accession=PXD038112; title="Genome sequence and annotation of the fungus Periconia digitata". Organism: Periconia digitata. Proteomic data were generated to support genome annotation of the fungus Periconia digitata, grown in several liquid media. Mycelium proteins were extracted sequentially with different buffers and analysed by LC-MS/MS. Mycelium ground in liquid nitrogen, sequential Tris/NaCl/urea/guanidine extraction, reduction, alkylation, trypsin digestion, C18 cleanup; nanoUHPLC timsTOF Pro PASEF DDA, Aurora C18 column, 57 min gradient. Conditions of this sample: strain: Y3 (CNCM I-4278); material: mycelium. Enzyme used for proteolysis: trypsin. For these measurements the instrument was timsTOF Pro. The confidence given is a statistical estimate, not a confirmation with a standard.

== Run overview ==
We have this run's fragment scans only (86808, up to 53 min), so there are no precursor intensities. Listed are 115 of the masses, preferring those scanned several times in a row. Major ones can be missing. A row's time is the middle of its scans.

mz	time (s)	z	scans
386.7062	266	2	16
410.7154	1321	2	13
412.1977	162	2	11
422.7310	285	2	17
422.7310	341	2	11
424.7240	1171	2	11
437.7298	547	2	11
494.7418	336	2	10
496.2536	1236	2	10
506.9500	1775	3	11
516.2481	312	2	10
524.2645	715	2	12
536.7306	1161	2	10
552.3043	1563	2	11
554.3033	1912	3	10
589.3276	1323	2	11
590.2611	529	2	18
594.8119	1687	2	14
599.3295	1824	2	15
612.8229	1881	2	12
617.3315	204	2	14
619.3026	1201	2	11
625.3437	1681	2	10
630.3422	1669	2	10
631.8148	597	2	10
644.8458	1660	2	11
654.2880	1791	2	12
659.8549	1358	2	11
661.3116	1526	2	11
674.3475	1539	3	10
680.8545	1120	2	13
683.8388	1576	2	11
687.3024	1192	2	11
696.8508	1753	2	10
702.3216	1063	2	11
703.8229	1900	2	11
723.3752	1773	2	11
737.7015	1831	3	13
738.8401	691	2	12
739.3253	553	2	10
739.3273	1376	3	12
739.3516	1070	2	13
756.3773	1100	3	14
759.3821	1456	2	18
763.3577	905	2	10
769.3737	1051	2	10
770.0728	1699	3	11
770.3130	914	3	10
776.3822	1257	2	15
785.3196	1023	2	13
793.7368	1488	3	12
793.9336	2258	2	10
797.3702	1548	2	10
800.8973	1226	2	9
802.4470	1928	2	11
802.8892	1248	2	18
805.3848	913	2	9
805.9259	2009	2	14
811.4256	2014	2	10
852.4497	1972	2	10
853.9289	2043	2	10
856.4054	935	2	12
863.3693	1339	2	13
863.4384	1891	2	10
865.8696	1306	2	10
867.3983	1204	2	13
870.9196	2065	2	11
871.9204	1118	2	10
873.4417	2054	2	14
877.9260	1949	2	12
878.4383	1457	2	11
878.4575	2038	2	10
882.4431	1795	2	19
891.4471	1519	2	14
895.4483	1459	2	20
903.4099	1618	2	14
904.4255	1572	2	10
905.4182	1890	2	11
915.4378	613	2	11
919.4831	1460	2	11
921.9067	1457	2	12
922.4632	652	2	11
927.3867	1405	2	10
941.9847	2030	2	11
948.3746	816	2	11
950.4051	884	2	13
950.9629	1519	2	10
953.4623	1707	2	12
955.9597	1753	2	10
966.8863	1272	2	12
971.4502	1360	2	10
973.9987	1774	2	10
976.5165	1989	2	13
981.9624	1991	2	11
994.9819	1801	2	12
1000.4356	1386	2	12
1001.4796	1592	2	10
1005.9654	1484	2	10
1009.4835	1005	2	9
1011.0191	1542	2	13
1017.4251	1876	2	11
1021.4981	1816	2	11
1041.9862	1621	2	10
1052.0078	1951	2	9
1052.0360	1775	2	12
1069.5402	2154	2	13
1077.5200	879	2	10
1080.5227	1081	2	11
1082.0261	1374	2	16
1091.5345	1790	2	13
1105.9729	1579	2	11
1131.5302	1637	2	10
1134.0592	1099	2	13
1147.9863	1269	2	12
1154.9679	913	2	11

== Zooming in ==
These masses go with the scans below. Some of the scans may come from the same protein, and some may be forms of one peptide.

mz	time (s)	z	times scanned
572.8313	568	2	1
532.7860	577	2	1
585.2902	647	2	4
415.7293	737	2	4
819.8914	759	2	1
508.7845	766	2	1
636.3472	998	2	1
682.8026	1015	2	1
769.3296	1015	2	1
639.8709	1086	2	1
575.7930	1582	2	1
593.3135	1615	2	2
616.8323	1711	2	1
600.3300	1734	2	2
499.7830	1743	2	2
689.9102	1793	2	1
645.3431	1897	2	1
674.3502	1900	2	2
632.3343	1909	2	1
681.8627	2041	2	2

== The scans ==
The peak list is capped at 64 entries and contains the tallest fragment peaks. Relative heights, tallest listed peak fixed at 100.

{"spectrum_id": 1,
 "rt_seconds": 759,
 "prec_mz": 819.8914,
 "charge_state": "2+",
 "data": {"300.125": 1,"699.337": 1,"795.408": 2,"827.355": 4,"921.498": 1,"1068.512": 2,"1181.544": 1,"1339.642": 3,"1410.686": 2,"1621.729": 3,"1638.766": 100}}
Leading candidate: NNASALQIHDDTPSR - fairly high, 90%
Protein: Uncharacterized protein (PDIGIT_LOCUS2386, A0A9W4U6P0)
Interpreted peaks: b(3) (300.125); b(7) (699.337); b(8)-NH3 (795.408); y(7) (827.355); y(9) (1068.512); y(12) (1339.642); y(13) (1410.686); precursor (1638.766)

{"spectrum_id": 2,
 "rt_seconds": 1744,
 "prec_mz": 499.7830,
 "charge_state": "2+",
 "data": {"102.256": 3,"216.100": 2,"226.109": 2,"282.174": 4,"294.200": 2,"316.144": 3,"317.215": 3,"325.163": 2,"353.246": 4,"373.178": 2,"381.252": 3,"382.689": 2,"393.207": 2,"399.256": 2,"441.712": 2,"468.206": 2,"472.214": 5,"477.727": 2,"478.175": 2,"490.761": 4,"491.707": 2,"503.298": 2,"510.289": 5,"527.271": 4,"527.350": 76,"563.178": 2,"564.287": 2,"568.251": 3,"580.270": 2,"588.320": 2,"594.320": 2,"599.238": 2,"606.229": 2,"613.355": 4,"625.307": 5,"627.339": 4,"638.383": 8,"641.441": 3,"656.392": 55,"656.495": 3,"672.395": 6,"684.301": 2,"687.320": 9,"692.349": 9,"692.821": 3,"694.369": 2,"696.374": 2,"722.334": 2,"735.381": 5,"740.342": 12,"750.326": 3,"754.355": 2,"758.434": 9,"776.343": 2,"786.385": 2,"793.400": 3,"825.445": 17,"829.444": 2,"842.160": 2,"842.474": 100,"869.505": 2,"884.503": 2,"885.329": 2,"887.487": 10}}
Leading candidate: GVWEPLAVK - fairly high, 95%
Protein: T-complex protein 1 subunit gamma (PDIGIT_LOCUS15682, A0A9W4UUU2)
Interpreted peaks: y(3) (317.215); b(3)-H2O (325.163); b(4) (472.214); y(5) (527.350); y(6)-H2O (638.383); y(6) (656.392); b(7)-H2O (735.381); y(7)-NH3 (825.445); y(7) (842.474)

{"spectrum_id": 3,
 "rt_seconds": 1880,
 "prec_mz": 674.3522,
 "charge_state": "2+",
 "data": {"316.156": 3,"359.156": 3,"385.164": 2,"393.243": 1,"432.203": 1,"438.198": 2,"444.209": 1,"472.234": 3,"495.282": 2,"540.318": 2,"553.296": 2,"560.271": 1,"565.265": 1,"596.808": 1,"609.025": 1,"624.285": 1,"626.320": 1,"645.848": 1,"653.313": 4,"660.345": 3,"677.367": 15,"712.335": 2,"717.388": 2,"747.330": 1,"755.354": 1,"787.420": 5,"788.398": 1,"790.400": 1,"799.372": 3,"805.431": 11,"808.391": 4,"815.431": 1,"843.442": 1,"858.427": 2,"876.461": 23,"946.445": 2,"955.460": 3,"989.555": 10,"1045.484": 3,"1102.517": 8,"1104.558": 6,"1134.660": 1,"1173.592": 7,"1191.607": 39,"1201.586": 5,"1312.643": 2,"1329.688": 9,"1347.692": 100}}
Leading candidate: GVSDLAQHFFVK - high, 99%
Protein: T-complex protein 1 subunit gamma (PDIGIT_LOCUS15682, A0A9W4UUU2)
Interpreted peaks: b(4) (359.156); y(3) (393.243); internal-HFF (432.203); b(5) (472.234); y(8)++ (495.282); y(4) (540.318); y(11)++ (645.848); b(7)-H2O (653.313); y(5)-NH3 (660.345); y(5) (677.367); y(6)-NH3 (788.398); b(8)-H2O (790.400); y(6) (805.431); b(8) (808.391); y(7) (876.461); b(9) (955.460); y(8) (989.555); b(10) (1102.517); y(9) (1104.558); y(10)-H2O (1173.592); y(10) (1191.607); b(11) (1201.586); precursor (1347.692)

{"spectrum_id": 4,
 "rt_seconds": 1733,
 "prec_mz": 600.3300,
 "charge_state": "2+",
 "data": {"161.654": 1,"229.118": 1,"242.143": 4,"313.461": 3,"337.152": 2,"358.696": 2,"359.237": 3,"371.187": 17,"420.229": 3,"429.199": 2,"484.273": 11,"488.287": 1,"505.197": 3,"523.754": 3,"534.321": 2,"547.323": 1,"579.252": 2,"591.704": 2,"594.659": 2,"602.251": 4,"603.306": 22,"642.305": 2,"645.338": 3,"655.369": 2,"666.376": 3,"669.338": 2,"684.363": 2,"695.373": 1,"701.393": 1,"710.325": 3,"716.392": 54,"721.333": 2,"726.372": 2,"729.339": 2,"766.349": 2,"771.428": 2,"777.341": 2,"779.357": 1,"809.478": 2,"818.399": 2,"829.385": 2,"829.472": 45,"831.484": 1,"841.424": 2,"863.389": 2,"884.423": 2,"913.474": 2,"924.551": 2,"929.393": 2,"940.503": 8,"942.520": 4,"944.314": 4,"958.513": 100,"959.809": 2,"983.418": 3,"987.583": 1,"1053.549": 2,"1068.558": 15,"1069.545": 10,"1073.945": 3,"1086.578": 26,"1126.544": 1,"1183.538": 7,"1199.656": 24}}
Leading candidate: IQEILDEAIR - high, 99%
Protein: Uncharacterized protein (PDIGIT_LOCUS2386, A0A9W4U6P0)
Interpreted peaks: internal-LD (229.118); y(6)++ (358.696); y(3) (359.237); b(3) (371.187); b(4) (484.273); y(5) (603.306); y(6) (716.392); y(7) (829.472); b(7) (841.424); y(8)-H2O (940.503); y(8) (958.513); y(9)-H2O (1068.558); y(9)-NH3 (1069.545); y(9) (1086.578); precursor (1199.656)

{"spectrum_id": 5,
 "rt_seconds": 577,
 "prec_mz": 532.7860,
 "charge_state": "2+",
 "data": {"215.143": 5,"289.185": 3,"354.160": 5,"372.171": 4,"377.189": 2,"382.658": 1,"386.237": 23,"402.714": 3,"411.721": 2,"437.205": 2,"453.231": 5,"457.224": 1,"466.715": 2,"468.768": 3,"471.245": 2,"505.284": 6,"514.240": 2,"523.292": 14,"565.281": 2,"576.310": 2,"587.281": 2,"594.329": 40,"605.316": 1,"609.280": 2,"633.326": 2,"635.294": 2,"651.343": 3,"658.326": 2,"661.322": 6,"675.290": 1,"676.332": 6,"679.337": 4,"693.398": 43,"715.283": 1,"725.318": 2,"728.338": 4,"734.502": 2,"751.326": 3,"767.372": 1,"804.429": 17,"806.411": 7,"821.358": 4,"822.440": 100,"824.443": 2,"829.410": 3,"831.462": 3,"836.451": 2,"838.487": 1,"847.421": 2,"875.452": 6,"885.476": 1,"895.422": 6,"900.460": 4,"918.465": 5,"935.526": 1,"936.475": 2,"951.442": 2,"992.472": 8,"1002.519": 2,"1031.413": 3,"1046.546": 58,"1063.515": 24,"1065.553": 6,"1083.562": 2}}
Leading candidate: EIEVAHPAAK - high, 99%
Protein: T-complex protein 1 subunit gamma (PDIGIT_LOCUS15682, A0A9W4UUU2)
Interpreted peaks: y(3) (289.185); b(3)-H2O (354.160); b(3) (372.171); internal-AHPA (377.189); y(4) (386.237); y(8)-H2O++ (402.714); y(8)++ (411.721); b(4)-H2O (453.231); b(4) (471.245); y(5) (523.292); y(6) (594.329); a(6) (651.343); b(6)-H2O (661.322); b(6) (679.337); y(7) (693.398); y(8)-H2O (804.429); y(8) (822.440); b(8)-H2O (829.410); b(8) (847.421); b(9)-H2O (900.460); b(9) (918.465); y(9) (935.526)

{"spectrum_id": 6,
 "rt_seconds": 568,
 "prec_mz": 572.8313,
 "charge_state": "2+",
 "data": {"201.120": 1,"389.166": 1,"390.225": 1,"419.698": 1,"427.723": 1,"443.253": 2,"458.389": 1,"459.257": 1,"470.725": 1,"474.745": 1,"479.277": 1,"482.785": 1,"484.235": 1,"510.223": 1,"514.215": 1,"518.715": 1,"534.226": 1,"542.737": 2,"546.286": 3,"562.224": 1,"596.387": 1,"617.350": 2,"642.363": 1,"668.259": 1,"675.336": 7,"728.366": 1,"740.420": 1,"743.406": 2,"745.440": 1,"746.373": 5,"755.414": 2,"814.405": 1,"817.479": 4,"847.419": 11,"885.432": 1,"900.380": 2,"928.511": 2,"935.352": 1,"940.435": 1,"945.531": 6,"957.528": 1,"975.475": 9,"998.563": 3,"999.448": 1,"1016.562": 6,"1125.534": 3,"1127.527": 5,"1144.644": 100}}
Leading candidate: KAQLSNITAAK - fairly high, 90%
Protein: T-complex protein 1 subunit gamma (PDIGIT_LOCUS15682, A0A9W4UUU2)
Interpreted peaks: y(2)-NH3 (201.120); y(6) (617.350); b(6) (642.363); y(8) (817.479); y(9)-NH3 (928.511); y(9) (945.531); b(10) (998.563); y(10) (1016.562)

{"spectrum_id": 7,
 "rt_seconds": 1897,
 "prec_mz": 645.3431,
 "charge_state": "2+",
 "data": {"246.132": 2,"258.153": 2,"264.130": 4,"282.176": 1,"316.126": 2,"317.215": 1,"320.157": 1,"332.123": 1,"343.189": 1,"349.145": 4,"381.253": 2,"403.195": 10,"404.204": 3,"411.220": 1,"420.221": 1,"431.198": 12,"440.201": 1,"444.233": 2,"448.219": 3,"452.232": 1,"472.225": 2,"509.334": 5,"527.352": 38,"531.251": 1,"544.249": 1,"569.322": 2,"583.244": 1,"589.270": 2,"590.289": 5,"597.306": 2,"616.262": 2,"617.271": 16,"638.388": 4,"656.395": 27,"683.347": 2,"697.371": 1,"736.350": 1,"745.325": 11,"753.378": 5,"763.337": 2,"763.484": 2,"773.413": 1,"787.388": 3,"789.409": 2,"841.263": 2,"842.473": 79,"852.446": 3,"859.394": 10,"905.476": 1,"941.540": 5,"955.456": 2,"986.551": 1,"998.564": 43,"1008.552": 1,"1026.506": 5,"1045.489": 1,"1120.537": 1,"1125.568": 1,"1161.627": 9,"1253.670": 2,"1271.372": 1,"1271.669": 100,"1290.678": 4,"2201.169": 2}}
Relative to scan 2, this peptide measures about 291.12 Da heavier. Recurring here: that scan's y(3), y(5), y(6) and y(7). Shifted by that mass: scan 2's b(4) to 763.337 (b(6) here).
Leading candidate: QYGVWEPLAVK - high, 99%
Protein: T-complex protein 1 subunit gamma (PDIGIT_LOCUS15682, A0A9W4UUU2)
Interpreted peaks: a(2) (264.130); internal-WE (316.126); y(3) (317.215); internal-YGV (320.157); b(3)-NH3 (332.123); b(3) (349.145); internal-EPLA (411.220); a(4) (420.221); b(4) (448.219); y(5) (527.352); b(5)-NH3 (617.271); y(6)-H2O (638.388); y(6) (656.395); b(6)-H2O (745.325); b(6) (763.337); y(7) (842.473); y(8) (941.540); b(8)-H2O (955.456); y(9) (998.564); b(9)-H2O (1026.506); b(10)-H2O (1125.568); y(10) (1161.627)

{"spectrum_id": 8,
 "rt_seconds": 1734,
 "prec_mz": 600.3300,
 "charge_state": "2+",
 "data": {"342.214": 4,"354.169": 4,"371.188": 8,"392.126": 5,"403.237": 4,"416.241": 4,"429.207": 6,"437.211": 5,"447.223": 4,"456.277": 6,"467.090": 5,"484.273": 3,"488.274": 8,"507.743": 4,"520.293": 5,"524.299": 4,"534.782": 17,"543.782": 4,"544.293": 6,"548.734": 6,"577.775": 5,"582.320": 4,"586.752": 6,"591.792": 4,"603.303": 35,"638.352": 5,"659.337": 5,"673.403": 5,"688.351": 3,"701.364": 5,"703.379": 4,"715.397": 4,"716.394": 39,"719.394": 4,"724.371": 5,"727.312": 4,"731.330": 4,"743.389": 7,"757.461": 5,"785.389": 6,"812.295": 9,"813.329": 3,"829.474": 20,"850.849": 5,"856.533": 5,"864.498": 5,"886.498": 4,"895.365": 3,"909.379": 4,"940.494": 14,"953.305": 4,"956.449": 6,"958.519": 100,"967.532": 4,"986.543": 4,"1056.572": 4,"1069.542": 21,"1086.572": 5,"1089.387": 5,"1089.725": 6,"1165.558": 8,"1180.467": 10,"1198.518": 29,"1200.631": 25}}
Same precursor as scan 4 and at about the same time. The peaks in common include that scan's b(3), b(4), y(5), y(6), y(7), y(8) and y(9).
Leading candidate: IQEILDEAIR - high, 99%
Protein: Uncharacterized protein (PDIGIT_LOCUS2386, A0A9W4U6P0)
Interpreted peaks: y(3)-NH3 (342.214); b(3)-NH3 (354.169); b(3) (371.188); a(4) (456.277); b(4) (484.273); y(4) (488.274); y(9)-H2O++ (534.782); y(9)++ (543.782); y(5) (603.303); y(6) (716.394); y(7) (829.474); y(8)-H2O (940.494); y(8) (958.519); y(9)-NH3 (1069.542); y(9) (1086.572)

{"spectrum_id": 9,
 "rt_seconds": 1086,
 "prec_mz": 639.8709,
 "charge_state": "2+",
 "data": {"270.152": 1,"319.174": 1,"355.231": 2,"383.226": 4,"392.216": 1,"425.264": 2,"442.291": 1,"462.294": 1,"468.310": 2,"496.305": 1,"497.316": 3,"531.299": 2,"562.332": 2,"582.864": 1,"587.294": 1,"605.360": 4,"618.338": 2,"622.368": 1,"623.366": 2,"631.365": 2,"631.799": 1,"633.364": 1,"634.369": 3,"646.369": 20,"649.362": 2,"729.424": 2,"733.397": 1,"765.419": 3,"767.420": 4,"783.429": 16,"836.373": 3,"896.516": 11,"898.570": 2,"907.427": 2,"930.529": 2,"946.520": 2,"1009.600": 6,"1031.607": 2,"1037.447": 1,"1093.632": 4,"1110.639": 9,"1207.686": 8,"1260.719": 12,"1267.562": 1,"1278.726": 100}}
Leading candidate: APTIIHPSLTTK - high, 99%
Protein: CENP-V/GFA domain-containing protein (PDIGIT_LOCUS7118, A0A9W4UEW4)
Interpreted peaks: a(4) (355.231); b(4) (383.226); y(7)++ (392.216); y(4) (462.294); a(5) (468.310); b(5) (496.305); y(5)-H2O (531.299); internal-PTIIH (562.332); precursor-NH3++ (631.365); b(6) (633.364); y(6) (646.369); y(7)-H2O (765.419); y(7) (783.429); y(8) (896.516); b(9) (930.529); y(9) (1009.600); y(10)-NH3 (1093.632); y(10) (1110.639); y(11) (1207.686); precursor (1278.726)

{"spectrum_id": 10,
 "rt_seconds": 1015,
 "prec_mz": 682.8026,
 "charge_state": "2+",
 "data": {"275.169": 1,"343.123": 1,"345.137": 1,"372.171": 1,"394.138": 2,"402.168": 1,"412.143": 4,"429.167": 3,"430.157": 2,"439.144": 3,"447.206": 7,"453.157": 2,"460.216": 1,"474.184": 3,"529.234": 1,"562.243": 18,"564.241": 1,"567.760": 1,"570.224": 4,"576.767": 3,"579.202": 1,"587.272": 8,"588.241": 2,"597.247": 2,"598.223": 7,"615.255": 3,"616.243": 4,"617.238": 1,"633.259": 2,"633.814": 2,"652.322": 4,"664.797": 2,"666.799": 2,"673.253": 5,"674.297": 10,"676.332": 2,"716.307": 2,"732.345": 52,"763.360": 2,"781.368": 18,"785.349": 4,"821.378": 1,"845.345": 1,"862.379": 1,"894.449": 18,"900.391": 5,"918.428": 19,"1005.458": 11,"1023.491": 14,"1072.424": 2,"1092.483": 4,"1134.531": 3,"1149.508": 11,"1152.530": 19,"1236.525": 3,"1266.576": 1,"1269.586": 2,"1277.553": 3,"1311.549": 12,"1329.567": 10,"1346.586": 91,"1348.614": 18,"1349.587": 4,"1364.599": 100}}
Leading candidate: QSGSSWGIDGDAGK - high, 99%
Protein: T-complex protein 1 subunit gamma (PDIGIT_LOCUS15682, A0A9W4UUU2)
Interpreted peaks: y(3) (275.169); b(4)-NH3 (343.123); b(5)-H2O (429.167); b(5)-NH3 (430.157); y(6) (562.243); b(6)-H2O (615.255); b(6) (633.259); b(7)-NH3 (673.253); precursor-NH3++ (674.297); y(8) (732.345); b(8)-H2O (785.349); y(9) (918.428); y(10) (1005.458); b(11)-H2O (1072.424); y(11) (1092.483); y(12) (1149.508); y(13) (1236.525); precursor (1364.599)

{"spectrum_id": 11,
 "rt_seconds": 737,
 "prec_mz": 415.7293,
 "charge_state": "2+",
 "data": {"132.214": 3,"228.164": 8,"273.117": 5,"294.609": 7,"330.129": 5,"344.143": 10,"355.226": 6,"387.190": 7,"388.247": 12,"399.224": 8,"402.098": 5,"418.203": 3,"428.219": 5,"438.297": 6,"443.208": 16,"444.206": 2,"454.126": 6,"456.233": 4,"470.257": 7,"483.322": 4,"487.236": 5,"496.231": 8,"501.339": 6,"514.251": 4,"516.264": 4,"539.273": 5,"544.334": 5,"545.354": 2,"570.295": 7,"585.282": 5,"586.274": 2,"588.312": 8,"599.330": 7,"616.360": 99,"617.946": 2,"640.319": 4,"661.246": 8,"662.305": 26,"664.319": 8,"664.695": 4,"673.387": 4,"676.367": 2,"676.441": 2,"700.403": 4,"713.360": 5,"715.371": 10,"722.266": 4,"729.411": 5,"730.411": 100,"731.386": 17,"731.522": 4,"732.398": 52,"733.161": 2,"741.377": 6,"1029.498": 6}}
Leading candidate: VDDIVAAK - medium, 75%
Protein: T-complex protein 1 subunit gamma (PDIGIT_LOCUS15682, A0A9W4UUU2), if the peptide is right
Interpreted peaks: b(3) (330.129); internal-DDI (344.143); y(4) (388.247); b(4) (443.208); y(5) (501.339); y(6)-NH3 (599.330); y(6) (616.360); y(7) (731.386)

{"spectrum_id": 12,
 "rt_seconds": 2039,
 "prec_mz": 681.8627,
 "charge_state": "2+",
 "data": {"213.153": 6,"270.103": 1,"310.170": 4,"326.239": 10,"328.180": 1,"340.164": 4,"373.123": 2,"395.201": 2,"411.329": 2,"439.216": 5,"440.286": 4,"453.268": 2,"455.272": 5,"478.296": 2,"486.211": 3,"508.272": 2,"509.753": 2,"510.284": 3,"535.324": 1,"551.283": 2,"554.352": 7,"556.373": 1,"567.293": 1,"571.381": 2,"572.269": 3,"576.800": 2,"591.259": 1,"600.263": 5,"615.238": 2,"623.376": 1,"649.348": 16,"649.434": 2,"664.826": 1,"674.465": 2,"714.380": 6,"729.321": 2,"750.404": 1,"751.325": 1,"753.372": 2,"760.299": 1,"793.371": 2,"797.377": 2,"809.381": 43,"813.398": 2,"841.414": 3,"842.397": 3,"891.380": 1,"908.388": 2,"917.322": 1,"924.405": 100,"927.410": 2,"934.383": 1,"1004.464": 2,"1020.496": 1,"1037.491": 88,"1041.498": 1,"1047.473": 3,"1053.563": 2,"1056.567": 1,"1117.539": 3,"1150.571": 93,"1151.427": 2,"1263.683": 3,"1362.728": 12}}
Leading candidate: VLLLDC[Carbamidomethyl]PLEYK - high, 99%
Protein: T-complex protein 1 subunit gamma (PDIGIT_LOCUS15682, A0A9W4UUU2)
Interpreted peaks: y(2) (310.170); b(3) (326.239); y(3) (439.216); b(5) (554.352); y(5) (649.348); b(6) (714.380); y(6) (809.381); y(7) (924.405); y(8) (1037.491); b(9) (1053.563); y(9) (1150.571); precursor (1362.728)

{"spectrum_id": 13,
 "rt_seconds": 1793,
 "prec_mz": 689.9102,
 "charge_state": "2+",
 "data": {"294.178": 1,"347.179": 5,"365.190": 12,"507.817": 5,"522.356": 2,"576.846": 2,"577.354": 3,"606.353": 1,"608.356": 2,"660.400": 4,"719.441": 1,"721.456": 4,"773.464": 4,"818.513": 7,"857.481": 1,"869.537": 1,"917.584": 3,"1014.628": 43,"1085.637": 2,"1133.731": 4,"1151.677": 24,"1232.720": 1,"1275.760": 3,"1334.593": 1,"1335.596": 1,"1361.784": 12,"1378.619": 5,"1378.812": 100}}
Leading candidate: NIHPVVIIQAFK - high, 99%
Protein: T-complex protein 1 subunit gamma (PDIGIT_LOCUS15682, A0A9W4UUU2)
Interpreted peaks: y(2) (294.178); b(3)-H2O (347.179); b(3) (365.190); b(9)++ (507.817); y(5) (606.353); b(11)-NH3++ (608.356); y(6) (719.441); b(7) (773.464); y(7) (818.513); b(8)-NH3 (869.537); y(8) (917.584); b(9) (1014.628); b(10) (1085.637); y(10) (1151.677); b(11) (1232.720); precursor (1378.812)

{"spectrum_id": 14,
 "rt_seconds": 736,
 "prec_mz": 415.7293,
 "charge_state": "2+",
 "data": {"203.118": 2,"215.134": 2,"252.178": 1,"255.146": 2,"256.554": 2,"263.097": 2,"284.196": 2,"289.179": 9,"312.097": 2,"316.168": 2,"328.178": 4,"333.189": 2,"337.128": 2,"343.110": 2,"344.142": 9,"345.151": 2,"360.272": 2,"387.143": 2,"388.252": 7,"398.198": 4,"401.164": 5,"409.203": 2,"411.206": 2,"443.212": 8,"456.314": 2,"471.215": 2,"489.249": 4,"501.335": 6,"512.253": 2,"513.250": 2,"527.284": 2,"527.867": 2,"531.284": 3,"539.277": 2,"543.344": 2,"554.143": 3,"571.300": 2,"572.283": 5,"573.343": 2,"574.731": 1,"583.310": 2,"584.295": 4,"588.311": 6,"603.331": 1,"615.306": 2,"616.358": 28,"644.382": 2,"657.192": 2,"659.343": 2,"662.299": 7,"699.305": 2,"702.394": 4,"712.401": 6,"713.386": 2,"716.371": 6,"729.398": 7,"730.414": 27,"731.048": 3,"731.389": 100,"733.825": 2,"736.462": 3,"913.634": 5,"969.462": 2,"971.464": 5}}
Leading candidate: VDDIVAAK - medium, 80%
Protein: T-complex protein 1 subunit gamma (PDIGIT_LOCUS15682, A0A9W4UUU2), if the peptide is right
Interpreted peaks: internal-IVA (284.196); y(3) (289.179); internal-DDI (344.142); y(4) (388.252); b(4) (443.212); y(5) (501.335); y(6) (616.358); y(7)-H2O (713.386); y(7) (731.389)

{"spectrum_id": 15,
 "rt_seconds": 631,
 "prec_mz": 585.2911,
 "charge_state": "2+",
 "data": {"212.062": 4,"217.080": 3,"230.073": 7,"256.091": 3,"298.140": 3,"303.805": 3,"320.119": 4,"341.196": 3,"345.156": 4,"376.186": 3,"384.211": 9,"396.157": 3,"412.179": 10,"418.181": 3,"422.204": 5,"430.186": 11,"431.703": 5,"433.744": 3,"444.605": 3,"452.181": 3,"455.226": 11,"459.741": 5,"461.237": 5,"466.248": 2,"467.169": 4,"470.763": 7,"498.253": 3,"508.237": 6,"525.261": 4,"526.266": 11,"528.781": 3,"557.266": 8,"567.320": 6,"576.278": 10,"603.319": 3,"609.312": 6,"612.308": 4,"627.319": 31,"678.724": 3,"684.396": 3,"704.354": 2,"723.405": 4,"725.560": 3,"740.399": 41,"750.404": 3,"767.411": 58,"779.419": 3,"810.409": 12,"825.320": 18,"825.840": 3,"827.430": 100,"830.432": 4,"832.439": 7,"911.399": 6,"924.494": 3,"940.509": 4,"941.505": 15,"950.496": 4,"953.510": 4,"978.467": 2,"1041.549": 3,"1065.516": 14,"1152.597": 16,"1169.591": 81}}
Leading candidate: DNLSITANGHK - high, 99%
Protein: CENP-V/GFA domain-containing protein (PDIGIT_LOCUS7118, A0A9W4UEW4)
Interpreted peaks: b(2)-H2O (212.062); b(2) (230.073); y(3) (341.196); b(4)-H2O (412.179); b(4) (430.186); y(4) (455.226); y(9)++ (470.763); b(5)-H2O (525.261); y(5) (526.266); precursor-H2O++ (576.278); y(6)-H2O (609.312); y(6) (627.319); y(7) (740.399); y(8)-NH3 (810.409); y(8) (827.430); y(9) (940.509)

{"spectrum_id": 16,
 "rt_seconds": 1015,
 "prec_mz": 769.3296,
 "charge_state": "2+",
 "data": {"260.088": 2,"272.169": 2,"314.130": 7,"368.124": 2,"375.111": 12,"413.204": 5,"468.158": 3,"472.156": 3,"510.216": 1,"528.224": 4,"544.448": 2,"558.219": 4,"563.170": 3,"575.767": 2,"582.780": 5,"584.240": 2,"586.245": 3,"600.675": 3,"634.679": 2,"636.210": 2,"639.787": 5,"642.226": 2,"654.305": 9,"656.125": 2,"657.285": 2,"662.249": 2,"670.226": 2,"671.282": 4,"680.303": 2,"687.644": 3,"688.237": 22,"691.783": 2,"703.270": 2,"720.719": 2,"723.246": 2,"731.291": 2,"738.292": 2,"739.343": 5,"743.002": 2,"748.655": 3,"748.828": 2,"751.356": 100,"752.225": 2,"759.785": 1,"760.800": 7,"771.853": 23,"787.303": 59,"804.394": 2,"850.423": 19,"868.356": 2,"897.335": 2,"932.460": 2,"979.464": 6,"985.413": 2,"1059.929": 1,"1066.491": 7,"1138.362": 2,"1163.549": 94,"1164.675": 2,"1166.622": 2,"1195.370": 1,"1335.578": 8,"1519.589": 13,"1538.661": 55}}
Leading candidate: DSGDPSEVPGSEAYK - high, 99%
Protein: Uncharacterized protein (PDIGIT_LOCUS2386, A0A9W4U6P0)
Interpreted peaks: b(3) (260.088); internal-PSE (314.130); b(4) (375.111); y(12)++ (639.787); y(6) (654.305); b(7)-H2O (670.226); b(7) (688.237); y(7) (751.356); b(8) (787.303); y(8) (850.423); y(9) (979.464); y(10) (1066.491); y(11) (1163.549)

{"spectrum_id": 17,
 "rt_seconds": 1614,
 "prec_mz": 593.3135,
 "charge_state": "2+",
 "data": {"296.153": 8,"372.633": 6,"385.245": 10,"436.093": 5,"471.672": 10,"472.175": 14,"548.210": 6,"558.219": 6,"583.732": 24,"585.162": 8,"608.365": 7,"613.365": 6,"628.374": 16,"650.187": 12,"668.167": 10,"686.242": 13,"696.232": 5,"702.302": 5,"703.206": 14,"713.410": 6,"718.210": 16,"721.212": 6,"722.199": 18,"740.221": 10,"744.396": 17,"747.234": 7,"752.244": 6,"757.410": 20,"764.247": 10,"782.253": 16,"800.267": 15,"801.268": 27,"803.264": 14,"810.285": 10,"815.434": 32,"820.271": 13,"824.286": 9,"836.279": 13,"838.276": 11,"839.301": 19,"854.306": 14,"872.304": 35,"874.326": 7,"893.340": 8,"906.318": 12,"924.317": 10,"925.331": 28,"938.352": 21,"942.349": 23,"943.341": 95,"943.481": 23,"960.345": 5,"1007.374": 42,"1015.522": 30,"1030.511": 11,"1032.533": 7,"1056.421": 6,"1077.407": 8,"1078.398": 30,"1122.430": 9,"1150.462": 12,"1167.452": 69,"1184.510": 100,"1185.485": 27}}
Leading candidate: AVAEAMEVIPR - fairly high, 90%
Protein: T-complex protein 1 subunit gamma (PDIGIT_LOCUS15682, A0A9W4UUU2)
Interpreted peaks: y(3) (385.245); y(5) (613.365); b(7) (702.302); y(6) (744.396); y(7) (815.434); y(9) (1015.522)

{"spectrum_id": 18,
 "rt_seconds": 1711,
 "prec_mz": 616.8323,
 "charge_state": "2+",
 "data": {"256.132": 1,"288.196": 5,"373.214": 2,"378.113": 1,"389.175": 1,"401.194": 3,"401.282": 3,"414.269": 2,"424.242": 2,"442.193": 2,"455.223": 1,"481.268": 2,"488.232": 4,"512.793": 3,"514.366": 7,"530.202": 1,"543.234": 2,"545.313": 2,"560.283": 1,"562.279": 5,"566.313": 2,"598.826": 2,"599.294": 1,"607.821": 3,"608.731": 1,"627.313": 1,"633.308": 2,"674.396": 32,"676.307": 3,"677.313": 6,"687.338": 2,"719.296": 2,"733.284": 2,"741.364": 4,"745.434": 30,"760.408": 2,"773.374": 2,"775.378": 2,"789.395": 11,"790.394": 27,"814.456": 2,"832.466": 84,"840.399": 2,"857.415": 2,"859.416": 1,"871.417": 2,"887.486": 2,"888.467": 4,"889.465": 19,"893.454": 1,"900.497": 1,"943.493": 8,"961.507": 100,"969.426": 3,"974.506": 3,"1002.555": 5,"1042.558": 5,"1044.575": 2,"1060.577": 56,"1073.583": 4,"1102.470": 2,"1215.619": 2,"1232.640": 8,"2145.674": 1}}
Leading candidate: TAVESAC[Carbamidomethyl]LLLR - high, 99%
Protein: T-complex protein 1 subunit gamma (PDIGIT_LOCUS15682, A0A9W4UUU2)
Interpreted peaks: y(3) (401.282); b(5) (488.232); y(4) (514.366); y(10)++ (566.313); precursor-H2O++ (607.821); y(5) (674.396); b(7) (719.296); y(6) (745.434); y(7)-H2O (814.456); y(7) (832.466); y(8)-H2O (943.493); y(8) (961.507); y(9)-H2O (1042.558); y(9) (1060.577)

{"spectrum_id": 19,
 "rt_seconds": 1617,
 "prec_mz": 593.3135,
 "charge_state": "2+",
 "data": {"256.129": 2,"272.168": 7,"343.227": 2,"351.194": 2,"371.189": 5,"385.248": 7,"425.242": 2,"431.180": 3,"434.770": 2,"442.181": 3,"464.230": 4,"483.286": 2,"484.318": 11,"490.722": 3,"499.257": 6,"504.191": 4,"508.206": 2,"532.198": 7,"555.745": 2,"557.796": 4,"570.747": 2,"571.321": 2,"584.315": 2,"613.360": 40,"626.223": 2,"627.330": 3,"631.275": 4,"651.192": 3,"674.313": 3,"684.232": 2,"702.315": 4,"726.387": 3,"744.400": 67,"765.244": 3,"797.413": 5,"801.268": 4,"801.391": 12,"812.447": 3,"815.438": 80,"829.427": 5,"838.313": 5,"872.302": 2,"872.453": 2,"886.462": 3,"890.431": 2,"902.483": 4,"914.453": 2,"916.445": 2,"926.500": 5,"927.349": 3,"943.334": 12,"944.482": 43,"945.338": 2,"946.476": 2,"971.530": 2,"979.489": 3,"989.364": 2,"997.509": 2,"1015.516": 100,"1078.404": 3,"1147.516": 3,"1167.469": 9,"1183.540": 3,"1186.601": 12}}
Same precursor as scan 17 and at about the same time. The peaks in common include that scan's b(7), y(3), y(5), y(6), y(7) and y(9).
Leading candidate: AVAEAMEVIPR - high, 99%
Protein: T-complex protein 1 subunit gamma (PDIGIT_LOCUS15682, A0A9W4UUU2)
Interpreted peaks: y(2) (272.168); b(4) (371.189); y(3) (385.248); y(8)-NH3++ (464.230); y(4) (484.318); y(9)-H2O++ (499.257); y(10)++ (557.796); precursor-H2O++ (584.315); y(5) (613.360); a(7) (674.313); b(7) (702.315); y(6)-H2O (726.387); y(6) (744.400); y(7)-H2O (797.413); y(7) (815.438); a(9) (886.462); b(9) (914.453); y(8) (944.482); y(9)-H2O (997.509); y(9) (1015.516)

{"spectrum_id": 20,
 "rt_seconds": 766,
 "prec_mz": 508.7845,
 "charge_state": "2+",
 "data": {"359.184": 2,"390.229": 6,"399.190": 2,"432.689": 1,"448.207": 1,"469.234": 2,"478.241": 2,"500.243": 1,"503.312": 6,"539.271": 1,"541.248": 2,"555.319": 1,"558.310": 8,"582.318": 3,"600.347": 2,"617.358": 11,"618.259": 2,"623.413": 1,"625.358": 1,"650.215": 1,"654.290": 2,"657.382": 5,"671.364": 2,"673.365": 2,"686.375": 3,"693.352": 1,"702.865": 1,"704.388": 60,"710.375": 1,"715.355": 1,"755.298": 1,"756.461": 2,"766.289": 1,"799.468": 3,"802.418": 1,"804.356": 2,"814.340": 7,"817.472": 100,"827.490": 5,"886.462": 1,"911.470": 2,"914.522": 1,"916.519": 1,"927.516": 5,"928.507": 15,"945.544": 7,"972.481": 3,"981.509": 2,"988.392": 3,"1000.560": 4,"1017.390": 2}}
Compared with scan 6, the neutral mass is about 128.09 Da lighter. The peaks in common include scan 6's y(6), y(8) and y(9).
Leading candidate: AQLSNITAAK - high, 99%
Protein: T-complex protein 1 subunit gamma (PDIGIT_LOCUS15682, A0A9W4UUU2)
Interpreted peaks: y(4) (390.229); y(5) (503.312); y(6) (617.358); y(7)-H2O (686.375); y(7) (704.388); b(7)-H2O (710.375); y(8)-H2O (799.468); y(8) (817.472); y(9)-H2O (927.516); y(9)-NH3 (928.507); y(9) (945.544)

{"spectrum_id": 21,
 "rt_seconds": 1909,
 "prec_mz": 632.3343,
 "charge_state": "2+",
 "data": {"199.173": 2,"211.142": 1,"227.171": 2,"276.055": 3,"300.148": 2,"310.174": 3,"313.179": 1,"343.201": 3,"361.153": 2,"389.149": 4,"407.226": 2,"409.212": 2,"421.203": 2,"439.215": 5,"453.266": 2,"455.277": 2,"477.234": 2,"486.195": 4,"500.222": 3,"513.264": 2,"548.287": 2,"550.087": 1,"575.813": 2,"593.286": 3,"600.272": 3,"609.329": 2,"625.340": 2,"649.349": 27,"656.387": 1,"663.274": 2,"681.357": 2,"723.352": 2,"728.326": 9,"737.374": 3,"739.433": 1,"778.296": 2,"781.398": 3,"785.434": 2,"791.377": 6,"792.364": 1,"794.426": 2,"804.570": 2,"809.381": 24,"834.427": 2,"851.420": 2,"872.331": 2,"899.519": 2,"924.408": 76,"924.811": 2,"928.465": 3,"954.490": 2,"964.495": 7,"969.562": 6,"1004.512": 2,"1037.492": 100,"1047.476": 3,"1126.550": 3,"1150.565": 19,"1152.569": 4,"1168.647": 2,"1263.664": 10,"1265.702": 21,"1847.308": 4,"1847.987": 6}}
Compared with scan 12, this peptide measures about 99.06 Da lighter. The peaks in common include that scan's y(2), y(3), y(5), y(6), y(7), y(8) and y(9). Moved by the same mass: that scan's b(9) to 954.490 (b(8) here).
Leading candidate: LLLDC[Carbamidomethyl]PLEYK - high, 99%
Protein: T-complex protein 1 subunit gamma (PDIGIT_LOCUS15682, A0A9W4UUU2)
Interpreted peaks: internal-PL (211.142); b(2) (227.171); y(2) (310.174); internal-LDC[Carbamidomethyl] (389.149); y(3)-H2O (421.203); y(3) (439.215); internal-LDC[Carbamidomethyl]P (486.195); y(5) (649.349); y(6)-H2O (791.377); y(6) (809.381); y(7) (924.408); b(8) (954.490); y(8) (1037.492); y(9) (1150.565); precursor (1263.664)

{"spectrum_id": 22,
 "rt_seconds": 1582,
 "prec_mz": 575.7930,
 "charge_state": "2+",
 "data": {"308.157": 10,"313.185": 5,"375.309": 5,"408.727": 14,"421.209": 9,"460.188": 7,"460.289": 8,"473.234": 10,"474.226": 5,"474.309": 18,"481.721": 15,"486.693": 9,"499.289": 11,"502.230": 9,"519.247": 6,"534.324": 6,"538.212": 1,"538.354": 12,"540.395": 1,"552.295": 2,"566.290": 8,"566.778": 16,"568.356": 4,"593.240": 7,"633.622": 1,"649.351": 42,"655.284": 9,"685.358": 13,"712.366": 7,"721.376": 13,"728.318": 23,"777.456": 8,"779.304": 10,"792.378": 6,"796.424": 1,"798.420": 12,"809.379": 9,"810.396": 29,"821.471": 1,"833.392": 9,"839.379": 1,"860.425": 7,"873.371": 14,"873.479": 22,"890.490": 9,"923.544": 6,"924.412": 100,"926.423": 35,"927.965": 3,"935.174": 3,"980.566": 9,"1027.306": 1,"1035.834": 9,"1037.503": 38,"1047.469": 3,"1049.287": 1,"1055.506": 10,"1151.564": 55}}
Compared with scan 21, the neutral mass is about 113.08 Da lighter. The peaks in common include that scan's y(5), y(6), y(7) and y(8).
Leading candidate: LLDC[Carbamidomethyl]PLEYK - high, 99%
Protein: T-complex protein 1 subunit gamma (PDIGIT_LOCUS15682, A0A9W4UUU2)
Interpreted peaks: y(3)-H2O (421.209); b(4) (502.230); y(8)++ (519.247); y(4) (552.295); precursor-H2O++ (566.778); y(5) (649.351); b(6) (712.366); y(6) (809.379); y(7) (924.412); y(8) (1037.503)

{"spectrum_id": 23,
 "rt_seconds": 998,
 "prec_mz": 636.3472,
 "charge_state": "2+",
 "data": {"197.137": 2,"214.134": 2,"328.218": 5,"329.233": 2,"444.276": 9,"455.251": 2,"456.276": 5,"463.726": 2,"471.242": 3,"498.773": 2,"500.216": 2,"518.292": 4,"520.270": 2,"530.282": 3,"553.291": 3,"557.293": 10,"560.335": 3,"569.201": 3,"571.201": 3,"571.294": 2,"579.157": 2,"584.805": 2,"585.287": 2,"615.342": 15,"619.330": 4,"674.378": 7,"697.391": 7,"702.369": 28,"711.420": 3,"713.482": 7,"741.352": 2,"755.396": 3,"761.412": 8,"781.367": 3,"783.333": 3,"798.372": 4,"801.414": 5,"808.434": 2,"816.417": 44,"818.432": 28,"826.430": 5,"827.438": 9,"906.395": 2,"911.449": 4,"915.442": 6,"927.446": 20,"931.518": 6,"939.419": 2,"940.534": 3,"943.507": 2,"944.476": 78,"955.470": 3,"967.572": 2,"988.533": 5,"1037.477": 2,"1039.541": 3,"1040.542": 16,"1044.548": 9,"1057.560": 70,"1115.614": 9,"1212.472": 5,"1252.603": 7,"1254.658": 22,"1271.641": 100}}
Leading candidate: TLIQNSGNSPIK - high, 99%
Protein: T-complex protein 1 subunit gamma (PDIGIT_LOCUS15682, A0A9W4UUU2)
Interpreted peaks: b(3) (328.218); y(4) (444.276); b(4) (456.276); y(9)-H2O++ (463.726); y(10)-H2O++ (520.270); b(5)-NH3 (553.291); y(6) (615.342); y(7) (702.369); y(8) (816.417); b(9) (915.442); y(9)-NH3 (927.446); y(9) (944.476); y(10)-H2O (1039.541); y(10)-NH3 (1040.542); y(10) (1057.560)

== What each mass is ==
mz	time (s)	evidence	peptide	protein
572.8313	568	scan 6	KAQLSNITAAK	T-complex protein 1 subunit gamma (A0A9W4UUU2)
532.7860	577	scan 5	EIEVAHPAAK	T-complex protein 1 subunit gamma (A0A9W4UUU2)
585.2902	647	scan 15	DNLSITANGHK	CENP-V/GFA domain-containing protein (A0A9W4UEW4)
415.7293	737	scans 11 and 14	VDDIVAAK (uncertain)	T-complex protein 1 subunit gamma (A0A9W4UUU2), if the peptide is right
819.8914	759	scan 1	NNASALQIHDDTPSR	Uncharacterized protein (A0A9W4U6P0)
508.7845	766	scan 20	AQLSNITAAK	T-complex protein 1 subunit gamma (A0A9W4UUU2)
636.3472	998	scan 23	TLIQNSGNSPIK	T-complex protein 1 subunit gamma (A0A9W4UUU2)
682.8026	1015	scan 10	QSGSSWGIDGDAGK	T-complex protein 1 subunit gamma (A0A9W4UUU2)
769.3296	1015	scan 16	DSGDPSEVPGSEAYK	Uncharacterized protein (A0A9W4U6P0)
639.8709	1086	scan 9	APTIIHPSLTTK	CENP-V/GFA domain-containing protein (A0A9W4UEW4)
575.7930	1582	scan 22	LLDC[Carbamidomethyl]PLEYK	T-complex protein 1 subunit gamma (A0A9W4UUU2)
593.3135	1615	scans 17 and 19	AVAEAMEVIPR	T-complex protein 1 subunit gamma (A0A9W4UUU2)
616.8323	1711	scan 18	TAVESAC[Carbamidomethyl]LLLR	T-complex protein 1 subunit gamma (A0A9W4UUU2)
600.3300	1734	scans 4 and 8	IQEILDEAIR	Uncharacterized protein (A0A9W4U6P0)
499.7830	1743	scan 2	GVWEPLAVK	T-complex protein 1 subunit gamma (A0A9W4UUU2)
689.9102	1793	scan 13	NIHPVVIIQAFK	T-complex protein 1 subunit gamma (A0A9W4UUU2)
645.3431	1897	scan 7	QYGVWEPLAVK	T-complex protein 1 subunit gamma (A0A9W4UUU2)
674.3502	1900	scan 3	GVSDLAQHFFVK	T-complex protein 1 subunit gamma (A0A9W4UUU2)
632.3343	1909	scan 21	LLLDC[Carbamidomethyl]PLEYK	T-complex protein 1 subunit gamma (A0A9W4UUU2)
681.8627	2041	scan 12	VLLLDC[Carbamidomethyl]PLEYK	T-complex protein 1 subunit gamma (A0A9W4UUU2)

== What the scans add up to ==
- Scans 1, 4, 8 and 16: 3 peptides of Uncharacterized protein (PDIGIT_LOCUS2386, A0A9W4U6P0). These scans cover residues 532-541, 1164-1178 and 1218-1232 of its 1292 residues.
- Scans 2, 3, 5, 6, 7, 10, 12, 13, 17, 18, 19, 20, 21, 22 and 23: 14 peptides of T-complex protein 1 subunit gamma (PDIGIT_LOCUS15682, A0A9W4UUU2). These scans cover residues 22-32, 70-79, 117-128, 240-250, 297-308, 441-463, 481-494, 500-510 and 516-526 of its 548 residues. Scans 11 and 14 may belong here too.
- Scans 9 and 15: 2 peptides of CENP-V/GFA domain-containing protein (PDIGIT_LOCUS7118, A0A9W4UEW4). These scans cover residues 2-13 and 72-82 of its 195 residues.